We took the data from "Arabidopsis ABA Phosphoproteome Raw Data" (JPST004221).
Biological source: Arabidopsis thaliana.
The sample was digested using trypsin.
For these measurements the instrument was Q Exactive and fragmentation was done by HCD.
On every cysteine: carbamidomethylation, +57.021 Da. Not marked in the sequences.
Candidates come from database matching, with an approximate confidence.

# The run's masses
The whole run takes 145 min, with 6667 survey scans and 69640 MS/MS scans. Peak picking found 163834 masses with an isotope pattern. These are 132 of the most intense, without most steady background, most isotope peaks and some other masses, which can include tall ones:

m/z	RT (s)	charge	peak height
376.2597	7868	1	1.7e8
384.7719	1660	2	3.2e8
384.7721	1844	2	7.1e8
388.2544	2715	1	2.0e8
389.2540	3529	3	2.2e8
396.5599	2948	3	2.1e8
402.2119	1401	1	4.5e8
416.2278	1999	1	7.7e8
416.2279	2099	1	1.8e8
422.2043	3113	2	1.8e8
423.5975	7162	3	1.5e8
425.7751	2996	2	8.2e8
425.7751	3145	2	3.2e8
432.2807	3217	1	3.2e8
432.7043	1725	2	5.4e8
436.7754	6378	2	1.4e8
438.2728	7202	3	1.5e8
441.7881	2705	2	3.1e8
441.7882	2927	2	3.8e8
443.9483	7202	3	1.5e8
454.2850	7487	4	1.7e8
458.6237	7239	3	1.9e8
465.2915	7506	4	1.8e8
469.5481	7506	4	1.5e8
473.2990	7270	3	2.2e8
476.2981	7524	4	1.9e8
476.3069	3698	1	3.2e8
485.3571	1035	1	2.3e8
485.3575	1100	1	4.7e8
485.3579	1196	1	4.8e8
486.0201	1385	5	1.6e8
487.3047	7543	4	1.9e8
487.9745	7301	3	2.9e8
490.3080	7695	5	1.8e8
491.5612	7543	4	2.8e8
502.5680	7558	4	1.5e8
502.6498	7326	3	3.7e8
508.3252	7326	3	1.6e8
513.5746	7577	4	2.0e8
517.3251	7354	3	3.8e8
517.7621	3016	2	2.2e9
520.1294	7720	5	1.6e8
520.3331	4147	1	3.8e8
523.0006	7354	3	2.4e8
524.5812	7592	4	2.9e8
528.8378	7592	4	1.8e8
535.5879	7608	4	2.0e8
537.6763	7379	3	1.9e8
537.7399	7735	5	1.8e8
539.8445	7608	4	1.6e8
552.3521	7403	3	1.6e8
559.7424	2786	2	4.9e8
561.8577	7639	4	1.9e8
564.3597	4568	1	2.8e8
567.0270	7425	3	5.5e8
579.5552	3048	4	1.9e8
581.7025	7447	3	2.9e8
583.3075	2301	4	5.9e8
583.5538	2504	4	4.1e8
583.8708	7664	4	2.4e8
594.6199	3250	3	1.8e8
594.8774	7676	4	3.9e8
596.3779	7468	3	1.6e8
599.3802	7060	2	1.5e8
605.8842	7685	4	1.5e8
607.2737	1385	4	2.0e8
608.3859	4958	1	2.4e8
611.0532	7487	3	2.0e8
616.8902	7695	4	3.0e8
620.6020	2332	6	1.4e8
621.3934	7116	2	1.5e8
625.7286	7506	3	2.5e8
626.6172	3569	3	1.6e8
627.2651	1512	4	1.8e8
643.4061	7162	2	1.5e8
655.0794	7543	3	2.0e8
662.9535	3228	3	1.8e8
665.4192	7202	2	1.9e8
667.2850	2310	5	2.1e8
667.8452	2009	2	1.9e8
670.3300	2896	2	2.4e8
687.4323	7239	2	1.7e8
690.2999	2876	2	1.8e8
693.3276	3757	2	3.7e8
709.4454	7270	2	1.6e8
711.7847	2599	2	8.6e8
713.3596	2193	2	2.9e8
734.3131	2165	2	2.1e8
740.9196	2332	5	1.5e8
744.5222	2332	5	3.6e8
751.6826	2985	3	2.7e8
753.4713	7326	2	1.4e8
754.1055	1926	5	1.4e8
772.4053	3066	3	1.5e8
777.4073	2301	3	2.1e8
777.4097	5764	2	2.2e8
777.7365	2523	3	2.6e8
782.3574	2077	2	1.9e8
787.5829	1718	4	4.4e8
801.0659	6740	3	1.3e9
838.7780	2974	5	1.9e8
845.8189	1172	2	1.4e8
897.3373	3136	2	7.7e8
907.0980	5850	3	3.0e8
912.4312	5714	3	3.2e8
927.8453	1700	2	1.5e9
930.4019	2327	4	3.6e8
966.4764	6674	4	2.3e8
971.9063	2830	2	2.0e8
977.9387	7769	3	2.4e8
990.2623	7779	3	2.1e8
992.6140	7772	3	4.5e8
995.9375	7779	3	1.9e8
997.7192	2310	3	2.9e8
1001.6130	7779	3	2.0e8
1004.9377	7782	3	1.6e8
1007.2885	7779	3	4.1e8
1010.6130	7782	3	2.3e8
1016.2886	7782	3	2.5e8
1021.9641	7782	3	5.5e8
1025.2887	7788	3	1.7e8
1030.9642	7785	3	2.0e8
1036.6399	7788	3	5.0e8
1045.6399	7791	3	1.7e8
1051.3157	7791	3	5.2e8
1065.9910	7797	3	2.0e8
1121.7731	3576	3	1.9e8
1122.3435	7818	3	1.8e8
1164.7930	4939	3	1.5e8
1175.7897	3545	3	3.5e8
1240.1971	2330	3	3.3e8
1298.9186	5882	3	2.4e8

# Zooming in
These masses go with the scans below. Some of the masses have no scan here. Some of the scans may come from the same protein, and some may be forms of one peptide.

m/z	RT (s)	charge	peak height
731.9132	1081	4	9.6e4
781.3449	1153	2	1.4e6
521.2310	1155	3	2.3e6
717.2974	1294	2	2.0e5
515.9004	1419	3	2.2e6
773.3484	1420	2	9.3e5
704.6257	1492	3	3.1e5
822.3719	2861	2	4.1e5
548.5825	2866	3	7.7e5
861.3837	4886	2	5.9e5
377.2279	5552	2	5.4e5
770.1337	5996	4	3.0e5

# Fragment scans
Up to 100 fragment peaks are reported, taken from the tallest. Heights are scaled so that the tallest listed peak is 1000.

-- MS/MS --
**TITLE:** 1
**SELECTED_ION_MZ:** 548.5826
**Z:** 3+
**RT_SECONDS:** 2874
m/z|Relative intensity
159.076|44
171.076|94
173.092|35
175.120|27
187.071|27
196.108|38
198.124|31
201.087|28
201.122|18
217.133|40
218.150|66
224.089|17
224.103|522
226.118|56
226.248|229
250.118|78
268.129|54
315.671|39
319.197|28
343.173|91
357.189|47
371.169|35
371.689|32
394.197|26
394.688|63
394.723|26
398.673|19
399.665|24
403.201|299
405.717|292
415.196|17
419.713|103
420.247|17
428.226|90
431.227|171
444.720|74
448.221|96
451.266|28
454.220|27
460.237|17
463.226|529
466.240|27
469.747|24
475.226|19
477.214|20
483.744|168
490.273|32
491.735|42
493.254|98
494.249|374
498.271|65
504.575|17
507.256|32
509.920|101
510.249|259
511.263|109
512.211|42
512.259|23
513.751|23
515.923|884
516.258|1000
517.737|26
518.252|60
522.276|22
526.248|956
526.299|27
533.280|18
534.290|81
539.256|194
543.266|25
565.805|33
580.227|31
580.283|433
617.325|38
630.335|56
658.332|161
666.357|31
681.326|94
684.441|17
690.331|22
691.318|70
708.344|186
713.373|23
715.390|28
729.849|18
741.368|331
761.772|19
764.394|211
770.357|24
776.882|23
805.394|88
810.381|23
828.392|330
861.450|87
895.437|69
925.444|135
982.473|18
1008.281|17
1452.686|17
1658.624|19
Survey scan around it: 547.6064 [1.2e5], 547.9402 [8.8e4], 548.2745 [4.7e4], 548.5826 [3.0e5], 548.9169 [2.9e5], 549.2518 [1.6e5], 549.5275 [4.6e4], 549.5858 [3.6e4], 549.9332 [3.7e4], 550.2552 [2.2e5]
Peptide: GERPAFT(ph)PQSGNFR
Estimated confidence: 0.99
From: Nucleolin 1 (NUCL1, Q9FVQ1)
What each peak is: a2 at 159.076 | y1 at 175.120 | b2 at 187.071 | b3 at 343.173 | y7-H2O^2 at 394.197 | y7-NH3^2 at 394.688 | y7^2 at 403.201 | b8-H3PO4^2 at 419.713 | y8-H3PO4^2 at 444.720 | b9-H3PO4^2 at 483.744 | y4 at 493.254 | b5 at 511.263 | parent-H3PO4^3 at 515.923 | parent-H3PO4^3 iso1 at 516.258 | y9-H3PO4^2 at 518.252 | y5 at 580.283 | a6 at 630.335 | b6 at 658.332 | y6-H2O at 690.331 | y6-NH3 at 691.318 | y6 at 708.344 | b7-H3PO4 at 741.368 | y7 at 805.394

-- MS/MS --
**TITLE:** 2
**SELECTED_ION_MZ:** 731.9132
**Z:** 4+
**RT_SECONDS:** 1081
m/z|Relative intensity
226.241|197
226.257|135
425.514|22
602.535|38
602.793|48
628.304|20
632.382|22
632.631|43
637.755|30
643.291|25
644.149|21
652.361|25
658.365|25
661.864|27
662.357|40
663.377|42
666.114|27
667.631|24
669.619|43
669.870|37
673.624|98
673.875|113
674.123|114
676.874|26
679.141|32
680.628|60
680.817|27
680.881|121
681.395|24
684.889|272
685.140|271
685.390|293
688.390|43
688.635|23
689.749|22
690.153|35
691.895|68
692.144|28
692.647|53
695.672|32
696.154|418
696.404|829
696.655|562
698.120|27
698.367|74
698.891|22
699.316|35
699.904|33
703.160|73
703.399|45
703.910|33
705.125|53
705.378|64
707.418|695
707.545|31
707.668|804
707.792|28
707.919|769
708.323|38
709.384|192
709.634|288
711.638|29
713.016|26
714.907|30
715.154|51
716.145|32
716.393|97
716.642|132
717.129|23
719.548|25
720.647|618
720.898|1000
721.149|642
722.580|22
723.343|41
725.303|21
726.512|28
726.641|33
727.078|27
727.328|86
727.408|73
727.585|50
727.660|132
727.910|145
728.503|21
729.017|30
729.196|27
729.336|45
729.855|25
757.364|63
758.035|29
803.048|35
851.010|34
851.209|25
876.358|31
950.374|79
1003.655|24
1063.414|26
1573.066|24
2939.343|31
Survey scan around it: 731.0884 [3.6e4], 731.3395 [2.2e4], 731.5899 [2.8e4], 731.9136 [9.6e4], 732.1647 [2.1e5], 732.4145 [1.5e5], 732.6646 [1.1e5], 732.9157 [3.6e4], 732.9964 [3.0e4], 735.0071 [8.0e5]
Peptide: unknown

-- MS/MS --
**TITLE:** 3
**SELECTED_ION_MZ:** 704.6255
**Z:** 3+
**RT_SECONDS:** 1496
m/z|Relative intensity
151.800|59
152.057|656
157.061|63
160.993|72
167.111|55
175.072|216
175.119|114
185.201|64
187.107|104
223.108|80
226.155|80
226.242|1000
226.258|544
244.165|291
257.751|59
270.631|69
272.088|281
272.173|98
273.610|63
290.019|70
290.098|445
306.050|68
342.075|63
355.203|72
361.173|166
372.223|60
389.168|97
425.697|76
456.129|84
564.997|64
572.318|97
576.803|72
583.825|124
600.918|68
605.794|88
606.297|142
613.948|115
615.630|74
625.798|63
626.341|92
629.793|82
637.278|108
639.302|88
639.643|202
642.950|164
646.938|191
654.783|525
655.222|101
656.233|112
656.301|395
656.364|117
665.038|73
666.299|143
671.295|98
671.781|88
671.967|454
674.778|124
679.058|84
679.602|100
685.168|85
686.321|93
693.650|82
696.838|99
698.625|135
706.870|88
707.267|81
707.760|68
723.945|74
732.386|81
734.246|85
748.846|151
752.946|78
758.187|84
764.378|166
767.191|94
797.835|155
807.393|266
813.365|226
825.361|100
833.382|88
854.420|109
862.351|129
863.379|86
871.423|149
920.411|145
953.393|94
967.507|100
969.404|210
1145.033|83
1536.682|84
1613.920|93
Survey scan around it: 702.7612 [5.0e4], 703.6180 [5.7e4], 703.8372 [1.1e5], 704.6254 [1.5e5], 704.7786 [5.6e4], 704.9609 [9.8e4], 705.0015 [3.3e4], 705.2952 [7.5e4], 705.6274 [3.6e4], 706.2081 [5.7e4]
Peptide: SSDVEM(ox)VDAEKS(ph)S(ph)AKQPK
Estimated confidence: 0.90
From: Nucleolin 1 (NUCL1, Q9FVQ1)
What each peak is: b2-H2O at 157.061 | b2 at 175.072 | y2-H2O at 226.155 | y2 at 244.165 | b3-H2O at 272.088 | b3 at 290.098 | y3-NH3 at 355.203 | y6-NH3^2 at 361.173 | y3 at 372.223 | b4 at 389.168 | y11-H3PO4^2 at 625.798 | parent-H3PO4^3 at 671.967 | y11^2 at 674.778 | parent-H2O^3 at 698.625 | y13-H3PO4^2 at 748.846 | y13^2 at 797.835 | y14-H3PO4^2 at 813.365 | y14^2 at 862.351 | y16-H3PO4^2 at 920.411 | y16^2 at 969.404

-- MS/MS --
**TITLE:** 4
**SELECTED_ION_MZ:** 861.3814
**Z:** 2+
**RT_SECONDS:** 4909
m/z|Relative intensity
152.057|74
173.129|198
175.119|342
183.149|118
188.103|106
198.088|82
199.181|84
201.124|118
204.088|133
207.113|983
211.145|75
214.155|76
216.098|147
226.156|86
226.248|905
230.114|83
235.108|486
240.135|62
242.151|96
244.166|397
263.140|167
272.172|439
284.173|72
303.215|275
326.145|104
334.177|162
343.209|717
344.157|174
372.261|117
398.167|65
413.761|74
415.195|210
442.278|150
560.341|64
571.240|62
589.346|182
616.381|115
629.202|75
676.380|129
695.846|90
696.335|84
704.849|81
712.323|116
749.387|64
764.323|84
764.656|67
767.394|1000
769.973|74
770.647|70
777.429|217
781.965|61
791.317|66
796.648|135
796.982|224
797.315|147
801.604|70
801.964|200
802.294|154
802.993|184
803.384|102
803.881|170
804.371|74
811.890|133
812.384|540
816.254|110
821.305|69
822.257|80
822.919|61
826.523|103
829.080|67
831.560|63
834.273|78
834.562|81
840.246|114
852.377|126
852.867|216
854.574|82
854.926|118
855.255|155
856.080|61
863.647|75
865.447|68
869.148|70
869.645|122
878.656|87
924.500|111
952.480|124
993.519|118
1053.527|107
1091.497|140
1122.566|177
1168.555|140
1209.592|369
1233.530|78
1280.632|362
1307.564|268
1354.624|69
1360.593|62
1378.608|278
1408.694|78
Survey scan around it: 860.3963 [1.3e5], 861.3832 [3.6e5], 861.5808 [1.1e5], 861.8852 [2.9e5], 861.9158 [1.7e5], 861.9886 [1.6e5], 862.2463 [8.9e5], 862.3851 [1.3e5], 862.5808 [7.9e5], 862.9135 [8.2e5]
Peptide: NTQASES(ph)FTSFVAPR
Estimated confidence: 0.99
From: non-specific serine/threonine protein kinase (AT9943_LOCUS4051, A0A7G2DYA2)
What each peak is: y1 at 175.119 | a2 at 188.103 | b2-H2O at 198.088 | b2 at 216.098 | y2 at 272.172 | b3-H2O at 326.145 | internal SFV at 334.177 | y3 at 343.209 | b3 at 344.157 | b4-NH3 at 398.167 | b4 at 415.195 | y4 at 442.278 | y5 at 589.346 | y6 at 676.380 | y13-H3PO4^2 at 704.849 | y7 at 777.429 | parent-H2O^2 at 852.377 | parent-NH3^2 at 852.867 | y8 at 924.500 | y9-H3PO4 at 993.519 | y9 at 1091.497 | y10-H3PO4 at 1122.566 | y11-H3PO4 at 1209.592 | y12-H3PO4 at 1280.632 | y11 at 1307.564 | y12-H2O at 1360.593 | y12 at 1378.608 | y13-H3PO4 at 1408.694

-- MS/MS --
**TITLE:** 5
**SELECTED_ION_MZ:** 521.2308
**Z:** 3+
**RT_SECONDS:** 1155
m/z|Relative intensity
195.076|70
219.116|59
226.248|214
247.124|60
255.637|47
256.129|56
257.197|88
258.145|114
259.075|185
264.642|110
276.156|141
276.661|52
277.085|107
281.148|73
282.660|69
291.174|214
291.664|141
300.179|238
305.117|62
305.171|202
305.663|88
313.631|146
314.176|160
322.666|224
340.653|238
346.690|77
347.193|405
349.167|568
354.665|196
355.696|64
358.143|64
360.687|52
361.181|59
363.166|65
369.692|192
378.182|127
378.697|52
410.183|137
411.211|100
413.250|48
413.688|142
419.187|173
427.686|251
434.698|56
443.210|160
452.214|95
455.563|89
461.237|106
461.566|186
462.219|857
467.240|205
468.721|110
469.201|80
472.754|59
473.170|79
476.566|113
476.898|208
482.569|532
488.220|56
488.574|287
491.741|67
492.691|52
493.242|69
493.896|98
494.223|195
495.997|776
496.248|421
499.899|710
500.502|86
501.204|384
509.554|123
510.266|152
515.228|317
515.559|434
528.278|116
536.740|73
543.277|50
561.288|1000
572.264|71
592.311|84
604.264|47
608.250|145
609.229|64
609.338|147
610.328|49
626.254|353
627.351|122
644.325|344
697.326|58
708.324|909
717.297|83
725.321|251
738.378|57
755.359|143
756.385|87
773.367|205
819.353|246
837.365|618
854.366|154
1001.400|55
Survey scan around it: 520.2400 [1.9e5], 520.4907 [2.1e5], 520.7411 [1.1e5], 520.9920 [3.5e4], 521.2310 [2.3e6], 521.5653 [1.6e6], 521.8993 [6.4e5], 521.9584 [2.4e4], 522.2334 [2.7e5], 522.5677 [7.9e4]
Peptide: KKS(ph)SDVEM(ox)VDAEK
Estimated confidence: 0.60
Competing matches: KKSS(ph)DVEM(ox)VDAEK 0.35
From: Nucleolin 1 (NUCL1, Q9FVQ1)
What each peak is (best match): b2 at 257.197 | y2-H2O at 258.145 | internal EM(ox)-H2O at 259.075 | b5-H3PO4^2 at 264.642 | y2 at 276.156 | internal EM(ox) at 277.085 | y5^2 at 281.148 | b5-NH3^2 at 305.117 | b5^2 at 313.631 | b6-H3PO4^2 at 314.176 | y6-CH4SO^2 at 322.666 | y3 at 347.193 | y6^2 at 354.665 | b6^2 at 363.166 | b7-H3PO4^2 at 378.697 | y7-H2O^2 at 410.183 | b4-H3PO4 at 413.250 | y7^2 at 419.187 | b7^2 at 427.686 | b8-H3PO4^2 at 452.214 | y4 at 462.219 | y8^2 at 468.721 | parent-H3PO4^3 at 488.574 | b8-NH3^2 at 492.691 | parent-CH4SO^3 at 499.899 | b8^2 at 501.204 | parent-H2O^3 at 515.228 | parent-NH3^3 at 515.559 | b5-H3PO4 at 528.278 | y5-H2O at 543.277 | y5 at 561.288 | y11-H3PO4^2 at 604.264 | b10^2 at 608.250 | b5-NH3 at 609.229 | b5 at 626.254 | b6-H3PO4 at 627.351 | y6-CH4SO at 644.325 | a6 at 697.326 | y6 at 708.324 | y12^2 at 717.297 | b6 at 725.321 | b7-H3PO4 at 756.385 | y7-CH4SO at 773.367 | y7-H2O at 819.353 | y7 at 837.365 | b7 at 854.366 | b8 at 1001.400

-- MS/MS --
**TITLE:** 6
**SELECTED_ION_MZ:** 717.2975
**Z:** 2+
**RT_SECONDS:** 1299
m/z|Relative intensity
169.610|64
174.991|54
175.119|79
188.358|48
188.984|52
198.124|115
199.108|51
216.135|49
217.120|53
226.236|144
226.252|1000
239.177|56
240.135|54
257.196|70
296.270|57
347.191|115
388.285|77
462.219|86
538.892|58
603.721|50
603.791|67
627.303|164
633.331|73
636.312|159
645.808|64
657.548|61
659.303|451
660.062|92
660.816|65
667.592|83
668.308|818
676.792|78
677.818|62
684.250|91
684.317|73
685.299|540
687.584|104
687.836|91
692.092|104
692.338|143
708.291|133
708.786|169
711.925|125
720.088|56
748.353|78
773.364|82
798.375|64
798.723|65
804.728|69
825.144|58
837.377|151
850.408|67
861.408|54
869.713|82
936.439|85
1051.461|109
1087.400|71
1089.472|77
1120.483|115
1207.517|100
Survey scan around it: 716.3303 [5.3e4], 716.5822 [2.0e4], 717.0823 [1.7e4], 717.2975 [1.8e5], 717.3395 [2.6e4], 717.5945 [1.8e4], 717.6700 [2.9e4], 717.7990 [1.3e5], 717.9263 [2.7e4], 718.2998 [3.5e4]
Peptide: KSS(ph)DVEM(ox)VDAEK
Estimated confidence: 0.95
Competing matches: KS(ph)SDVEM(ox)VDAEK 0.05
From: Nucleolin 1 (NUCL1, Q9FVQ1)
What each peak is (best match): b2-H2O at 198.124 | b2-NH3 at 199.108 | b2 at 216.135 | y3 at 347.191 | y4 at 462.219 | parent-H3PO4^2 at 668.308 | parent-CH4SO^2 at 685.299 | parent-H2O^2 at 708.291 | parent-NH3^2 at 708.786 | y7-CH4SO at 773.364 | y7 at 837.377 | y8 at 936.439 | y9 at 1051.461 | b9 at 1087.400 | y10-H3PO4 at 1120.483 | y11-H3PO4 at 1207.517

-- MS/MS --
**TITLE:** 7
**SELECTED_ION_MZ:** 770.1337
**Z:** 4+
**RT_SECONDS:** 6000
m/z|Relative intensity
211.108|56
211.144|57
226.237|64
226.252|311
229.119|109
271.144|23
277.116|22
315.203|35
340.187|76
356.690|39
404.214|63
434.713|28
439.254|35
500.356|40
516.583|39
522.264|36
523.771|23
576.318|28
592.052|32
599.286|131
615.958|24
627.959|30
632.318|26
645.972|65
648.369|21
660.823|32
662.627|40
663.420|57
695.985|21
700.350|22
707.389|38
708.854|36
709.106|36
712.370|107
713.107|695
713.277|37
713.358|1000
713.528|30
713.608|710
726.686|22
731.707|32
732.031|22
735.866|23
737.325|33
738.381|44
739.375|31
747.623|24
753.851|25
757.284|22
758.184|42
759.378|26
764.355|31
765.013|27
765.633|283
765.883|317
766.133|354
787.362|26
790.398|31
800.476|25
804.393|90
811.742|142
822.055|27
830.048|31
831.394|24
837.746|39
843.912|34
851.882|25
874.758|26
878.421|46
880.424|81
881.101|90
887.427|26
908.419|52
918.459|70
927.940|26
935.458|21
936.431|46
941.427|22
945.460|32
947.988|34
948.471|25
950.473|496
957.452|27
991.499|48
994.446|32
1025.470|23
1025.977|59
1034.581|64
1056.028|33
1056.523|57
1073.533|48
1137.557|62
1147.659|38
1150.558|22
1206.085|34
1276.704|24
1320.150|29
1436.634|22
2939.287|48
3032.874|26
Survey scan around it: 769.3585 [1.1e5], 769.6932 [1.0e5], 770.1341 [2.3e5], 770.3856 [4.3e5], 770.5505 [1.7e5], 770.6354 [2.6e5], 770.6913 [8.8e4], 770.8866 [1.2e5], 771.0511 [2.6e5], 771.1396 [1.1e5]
Peptide: EVPIEVHYESFGNYHEIYAHYLIVR
Estimated confidence: 0.99
From: DNA-directed RNA polymerase subunit beta' (rpoC1, P56763)
What each peak is: b2-H2O at 211.108 | b2 at 229.119 | internal PIE at 340.187 | b4 at 439.254 | y4 at 500.356 | internal PIEVH at 576.318 | y15^3 at 632.318 | y5 at 663.420 | y11^2 at 707.389 | y23^4 at 713.107 | y23^4 iso1 at 713.358 | y23^4 iso2 at 713.608 | internal PIEVHY at 739.375 | parent-H2O^4 at 765.633 | parent-NH3^4 at 765.883 | parent-NH3^4 iso1 at 766.133 | y6 at 800.476 | y19^3 at 804.393 | y21^3 at 880.424 | b23^3 at 935.458 | y15^2 at 947.988 | y23^3 at 950.473 | y16^2 at 991.499 | y8 at 1034.581 | y17^2 at 1056.028 | y17^2 iso1 at 1056.523 | y18^2 at 1137.557 | y9 at 1147.659 | y19^2 at 1206.085 | y10 at 1276.704 | y21^2 at 1320.150

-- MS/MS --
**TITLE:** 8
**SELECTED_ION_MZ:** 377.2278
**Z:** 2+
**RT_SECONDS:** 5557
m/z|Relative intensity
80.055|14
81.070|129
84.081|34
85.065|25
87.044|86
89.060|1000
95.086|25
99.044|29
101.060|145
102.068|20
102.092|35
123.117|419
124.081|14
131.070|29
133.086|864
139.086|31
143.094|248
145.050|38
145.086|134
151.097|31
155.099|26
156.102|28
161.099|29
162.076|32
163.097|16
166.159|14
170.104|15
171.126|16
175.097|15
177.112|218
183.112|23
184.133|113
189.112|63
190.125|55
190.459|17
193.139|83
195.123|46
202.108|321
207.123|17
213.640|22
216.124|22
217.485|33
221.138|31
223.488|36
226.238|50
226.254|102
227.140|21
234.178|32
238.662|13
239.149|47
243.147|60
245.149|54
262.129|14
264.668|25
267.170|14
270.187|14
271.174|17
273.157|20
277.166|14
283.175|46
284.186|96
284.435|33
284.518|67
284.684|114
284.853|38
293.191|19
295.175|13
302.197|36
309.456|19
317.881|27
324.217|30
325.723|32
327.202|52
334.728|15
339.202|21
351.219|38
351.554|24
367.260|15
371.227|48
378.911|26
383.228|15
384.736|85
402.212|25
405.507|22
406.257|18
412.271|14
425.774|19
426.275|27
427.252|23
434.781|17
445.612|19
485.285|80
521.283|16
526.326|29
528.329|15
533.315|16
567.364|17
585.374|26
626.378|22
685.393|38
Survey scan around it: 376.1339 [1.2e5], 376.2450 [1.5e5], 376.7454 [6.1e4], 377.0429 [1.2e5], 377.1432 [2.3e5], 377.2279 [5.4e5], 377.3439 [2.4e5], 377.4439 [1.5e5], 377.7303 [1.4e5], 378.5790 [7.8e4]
Peptide: no peptide assigned

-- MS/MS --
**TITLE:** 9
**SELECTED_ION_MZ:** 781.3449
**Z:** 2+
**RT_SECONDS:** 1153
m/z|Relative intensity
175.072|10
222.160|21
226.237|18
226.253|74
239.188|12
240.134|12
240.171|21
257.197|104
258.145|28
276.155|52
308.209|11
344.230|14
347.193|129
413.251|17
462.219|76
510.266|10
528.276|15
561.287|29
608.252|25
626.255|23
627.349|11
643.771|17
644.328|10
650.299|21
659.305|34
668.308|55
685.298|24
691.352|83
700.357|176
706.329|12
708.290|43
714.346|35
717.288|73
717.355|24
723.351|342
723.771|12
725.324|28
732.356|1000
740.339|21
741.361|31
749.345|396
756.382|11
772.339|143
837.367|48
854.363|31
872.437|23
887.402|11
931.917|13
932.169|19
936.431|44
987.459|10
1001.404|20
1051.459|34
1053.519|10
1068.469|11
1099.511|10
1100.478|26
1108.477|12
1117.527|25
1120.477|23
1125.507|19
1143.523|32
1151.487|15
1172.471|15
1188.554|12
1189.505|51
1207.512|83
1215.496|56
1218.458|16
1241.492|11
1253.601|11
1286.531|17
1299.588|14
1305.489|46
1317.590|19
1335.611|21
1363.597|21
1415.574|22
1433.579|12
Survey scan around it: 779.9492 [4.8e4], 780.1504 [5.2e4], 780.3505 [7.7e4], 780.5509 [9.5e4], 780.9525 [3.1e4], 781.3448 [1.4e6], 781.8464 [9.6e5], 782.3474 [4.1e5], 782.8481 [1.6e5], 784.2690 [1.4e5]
Against scan 6, the neutral mass is about 128.09 Da heavier. Recurring here: that scan's y3, y4, y7, y8 and y9. Moved by the same mass: scan 6's b2 to 344.230 (b3 here), b9 to 1215.496 (b10 here).
Peptide: KKSS(ph)DVEM(ox)VDAEK
Estimated confidence: 0.99
From: Nucleolin 1 (NUCL1, Q9FVQ1)
What each peak is: b2-H2O at 239.188 | b2-NH3 at 240.171 | b2 at 257.197 | y2-H2O at 258.145 | y2 at 276.155 | b3 at 344.230 | y3 at 347.193 | b4-H3PO4 at 413.251 | y4 at 462.219 | b5-H3PO4 at 528.276 | y5 at 561.287 | b10^2 at 608.252 | b5 at 626.255 | b6-H3PO4 at 627.349 | b11^2 at 643.771 | y6-CH4SO at 644.328 | b12-H3PO4^2 at 659.305 | y12-H3PO4^2 at 668.308 | b12^2 at 708.290 | b6 at 725.324 | parent-H3PO4^2 at 732.356 | parent-CH4SO^2 at 749.345 | b7-H3PO4 at 756.382 | parent-H2O^2 at 772.339 | y7 at 837.367 | b7 at 854.363 | y8-CH4SO at 872.437 | y8 at 936.431 | y9-CH4SO at 987.459 | b8 at 1001.404 | y9 at 1051.459 | b9 at 1100.478 | b10-H3PO4 at 1117.527 | y10-H3PO4 at 1120.477 | b11-H3PO4 at 1188.554 | y11-H3PO4 at 1207.512 | b10 at 1215.496 | y10 at 1218.458 | y11-CH4SO at 1241.492 | b11 at 1286.531 | y11 at 1305.489 | b12-H3PO4 at 1317.590 | y12-H3PO4 at 1335.611 | b12 at 1415.574 | y12 at 1433.579

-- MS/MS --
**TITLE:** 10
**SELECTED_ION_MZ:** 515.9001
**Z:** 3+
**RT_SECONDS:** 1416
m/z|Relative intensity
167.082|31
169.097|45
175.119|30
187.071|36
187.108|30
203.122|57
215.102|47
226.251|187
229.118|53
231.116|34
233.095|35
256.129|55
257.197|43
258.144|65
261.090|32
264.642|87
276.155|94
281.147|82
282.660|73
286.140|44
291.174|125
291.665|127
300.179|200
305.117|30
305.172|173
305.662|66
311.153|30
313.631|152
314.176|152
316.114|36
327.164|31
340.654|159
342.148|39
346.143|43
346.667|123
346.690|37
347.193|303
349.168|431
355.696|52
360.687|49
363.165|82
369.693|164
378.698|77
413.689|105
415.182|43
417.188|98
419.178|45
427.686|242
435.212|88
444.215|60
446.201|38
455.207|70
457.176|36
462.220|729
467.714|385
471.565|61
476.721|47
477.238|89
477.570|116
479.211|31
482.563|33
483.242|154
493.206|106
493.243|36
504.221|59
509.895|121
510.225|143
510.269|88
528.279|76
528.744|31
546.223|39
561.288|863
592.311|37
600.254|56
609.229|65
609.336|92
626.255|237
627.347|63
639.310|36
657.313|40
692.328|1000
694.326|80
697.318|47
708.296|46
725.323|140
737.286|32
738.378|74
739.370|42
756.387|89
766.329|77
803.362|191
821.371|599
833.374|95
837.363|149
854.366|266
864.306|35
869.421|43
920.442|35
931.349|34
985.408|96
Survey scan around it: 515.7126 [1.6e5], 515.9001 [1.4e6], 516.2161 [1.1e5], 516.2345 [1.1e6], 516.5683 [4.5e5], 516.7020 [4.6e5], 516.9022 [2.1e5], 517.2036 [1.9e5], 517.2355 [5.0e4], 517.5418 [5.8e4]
Compared with scan 9, the neutral mass is about 16.00 Da lighter. Recurring here: that scan's b2, b5, b6, b7, y2, y3, y4 and y5. Moved by the same mass, divided by the ion's charge: that scan's b8 to 985.408, b10^2 to 600.254, y7 to 821.371, y8 to 920.442.
Peptide: KKS(ph)SDVEMVDAEK
Estimated confidence: 0.70
Competing matches: KKSS(ph)DVEMVDAEK 0.30
From: Nucleolin 1 (NUCL1, Q9FVQ1)
What each peak is (best match): internal DA at 187.071 | internal DV-CO at 187.108 | internal MV-CO at 203.122 | internal DV at 215.102 | internal VE at 229.118 | internal MV at 231.116 | internal EM-CO at 233.095 | b2 at 257.197 | y2-H2O at 258.144 | internal EM at 261.090 | b5-H3PO4^2 at 264.642 | y2 at 276.155 | y5^2 at 281.147 | internal VDA at 286.140 | b5-NH3^2 at 305.117 | b5^2 at 313.631 | b6-H3PO4^2 at 314.176 | internal DAE at 316.114 | internal MVD at 346.143 | y6^2 at 346.667 | y3 at 347.193 | b6^2 at 363.165 | b7-H3PO4^2 at 378.698 | internal VDAE at 415.182 | b7^2 at 427.686 | y4 at 462.220 | parent-H3PO4^3 at 483.242 | b8^2 at 493.206 | parent-H2O^3 at 509.895 | parent-NH3^3 at 510.225 | b5-H3PO4 at 528.279 | y5 at 561.288 | b10^2 at 600.254 | b5-NH3 at 609.229 | b5 at 626.255 | b6-H3PO4 at 627.347 | y6 at 692.328 | b6-NH3 at 708.296 | b6 at 725.323 | b7-H3PO4 at 756.387 | y7-H2O at 803.362 | y7 at 821.371 | b7 at 854.366 | y8 at 920.442 | b8 at 985.408

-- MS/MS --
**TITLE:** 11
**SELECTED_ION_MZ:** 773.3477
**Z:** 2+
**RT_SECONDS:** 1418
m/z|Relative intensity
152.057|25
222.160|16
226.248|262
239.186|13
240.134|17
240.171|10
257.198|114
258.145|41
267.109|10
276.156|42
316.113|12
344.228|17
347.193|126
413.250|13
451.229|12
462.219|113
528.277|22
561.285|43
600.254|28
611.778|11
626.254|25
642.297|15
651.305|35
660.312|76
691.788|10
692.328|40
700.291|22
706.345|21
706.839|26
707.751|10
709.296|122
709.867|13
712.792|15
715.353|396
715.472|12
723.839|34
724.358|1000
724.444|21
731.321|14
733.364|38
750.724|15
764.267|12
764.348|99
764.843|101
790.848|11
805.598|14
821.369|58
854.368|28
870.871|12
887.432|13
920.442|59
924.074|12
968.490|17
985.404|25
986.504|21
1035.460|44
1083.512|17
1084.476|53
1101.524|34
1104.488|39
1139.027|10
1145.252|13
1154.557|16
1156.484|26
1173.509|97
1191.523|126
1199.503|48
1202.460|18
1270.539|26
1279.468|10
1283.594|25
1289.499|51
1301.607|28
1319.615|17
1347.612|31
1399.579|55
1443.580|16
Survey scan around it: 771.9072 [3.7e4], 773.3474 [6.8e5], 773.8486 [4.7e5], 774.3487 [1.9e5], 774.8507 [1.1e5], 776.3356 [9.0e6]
Against scan 9, this peptide measures about 15.99 Da lighter. Recurring here: scan 9's b2, b3, b5, b7, y2, y3, y4 and y5. Moved by the same mass, divided by the ion's charge: scan 9's b8 to 985.404, b9 to 1084.476, b10 to 1199.503, b10^2 to 600.254, b11 to 1270.539.
Peptide: KKSS(ph)DVEMVDAEK
Estimated confidence: 0.99
From: Nucleolin 1 (NUCL1, Q9FVQ1)
What each peak is: b2-H2O at 239.186 | b2-NH3 at 240.171 | b2 at 257.198 | y2-H2O at 258.145 | y2 at 276.156 | internal DAE at 316.113 | b3 at 344.228 | y3 at 347.193 | b4-H3PO4 at 413.250 | y4 at 462.219 | b5-H3PO4 at 528.277 | y5 at 561.285 | b10^2 at 600.254 | b5 at 626.254 | b12-H3PO4^2 at 651.305 | y12-H3PO4^2 at 660.312 | b12-NH3^2 at 691.788 | y6 at 692.328 | b12^2 at 700.291 | y12^2 at 709.296 | parent-H3PO4^2 at 724.358 | parent-H2O^2 at 764.348 | parent-NH3^2 at 764.843 | y7 at 821.369 | b7 at 854.368 | b8-H3PO4 at 887.432 | y8 at 920.442 | b8 at 985.404 | b9-H3PO4 at 986.504 | y9 at 1035.460 | b9 at 1084.476 | b10-H3PO4 at 1101.524 | y10-H3PO4 at 1104.488 | y11-H3PO4 at 1191.523 | b10 at 1199.503 | y10 at 1202.460 | b11 at 1270.539 | y11 at 1289.499 | b12-H3PO4 at 1301.607 | y12-H3PO4 at 1319.615 | b12 at 1399.579

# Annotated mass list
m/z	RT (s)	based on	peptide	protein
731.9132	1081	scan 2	no label	-
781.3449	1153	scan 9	KKSS(ph)DVEM(ox)VDAEK	NUCL1
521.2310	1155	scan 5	KKS(ph)SDVEM(ox)VDAEK (site uncertain)	NUCL1
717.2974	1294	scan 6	KSS(ph)DVEM(ox)VDAEK (site uncertain)	NUCL1
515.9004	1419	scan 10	KKS(ph)SDVEMVDAEK (site uncertain)	NUCL1
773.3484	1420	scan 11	KKSS(ph)DVEMVDAEK	NUCL1
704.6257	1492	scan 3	SSDVEM(ox)VDAEKS(ph)S(ph)AKQPK	NUCL1
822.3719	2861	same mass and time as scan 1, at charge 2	GERPAFT(ph)PQSGNFR	NUCL1
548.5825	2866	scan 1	GERPAFT(ph)PQSGNFR	NUCL1
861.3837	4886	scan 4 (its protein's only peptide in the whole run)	NTQASES(ph)FTSFVAPR	non-specific serine/threonine protein kinase (A0A7G2DYA2) (rests on one peptide)
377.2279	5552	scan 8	no label	-
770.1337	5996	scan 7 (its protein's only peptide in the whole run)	EVPIEVHYESFGNYHEIYAHYLIVR	rpoC1 (rests on one peptide)

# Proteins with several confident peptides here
- Scans 1, 3, 5, 6, 9, 10 and 11: 4 peptides of Nucleolin 1 (NUCL1, Q9FVQ1). These scans cover residues 267-286 and 379-392 of its 557 residues.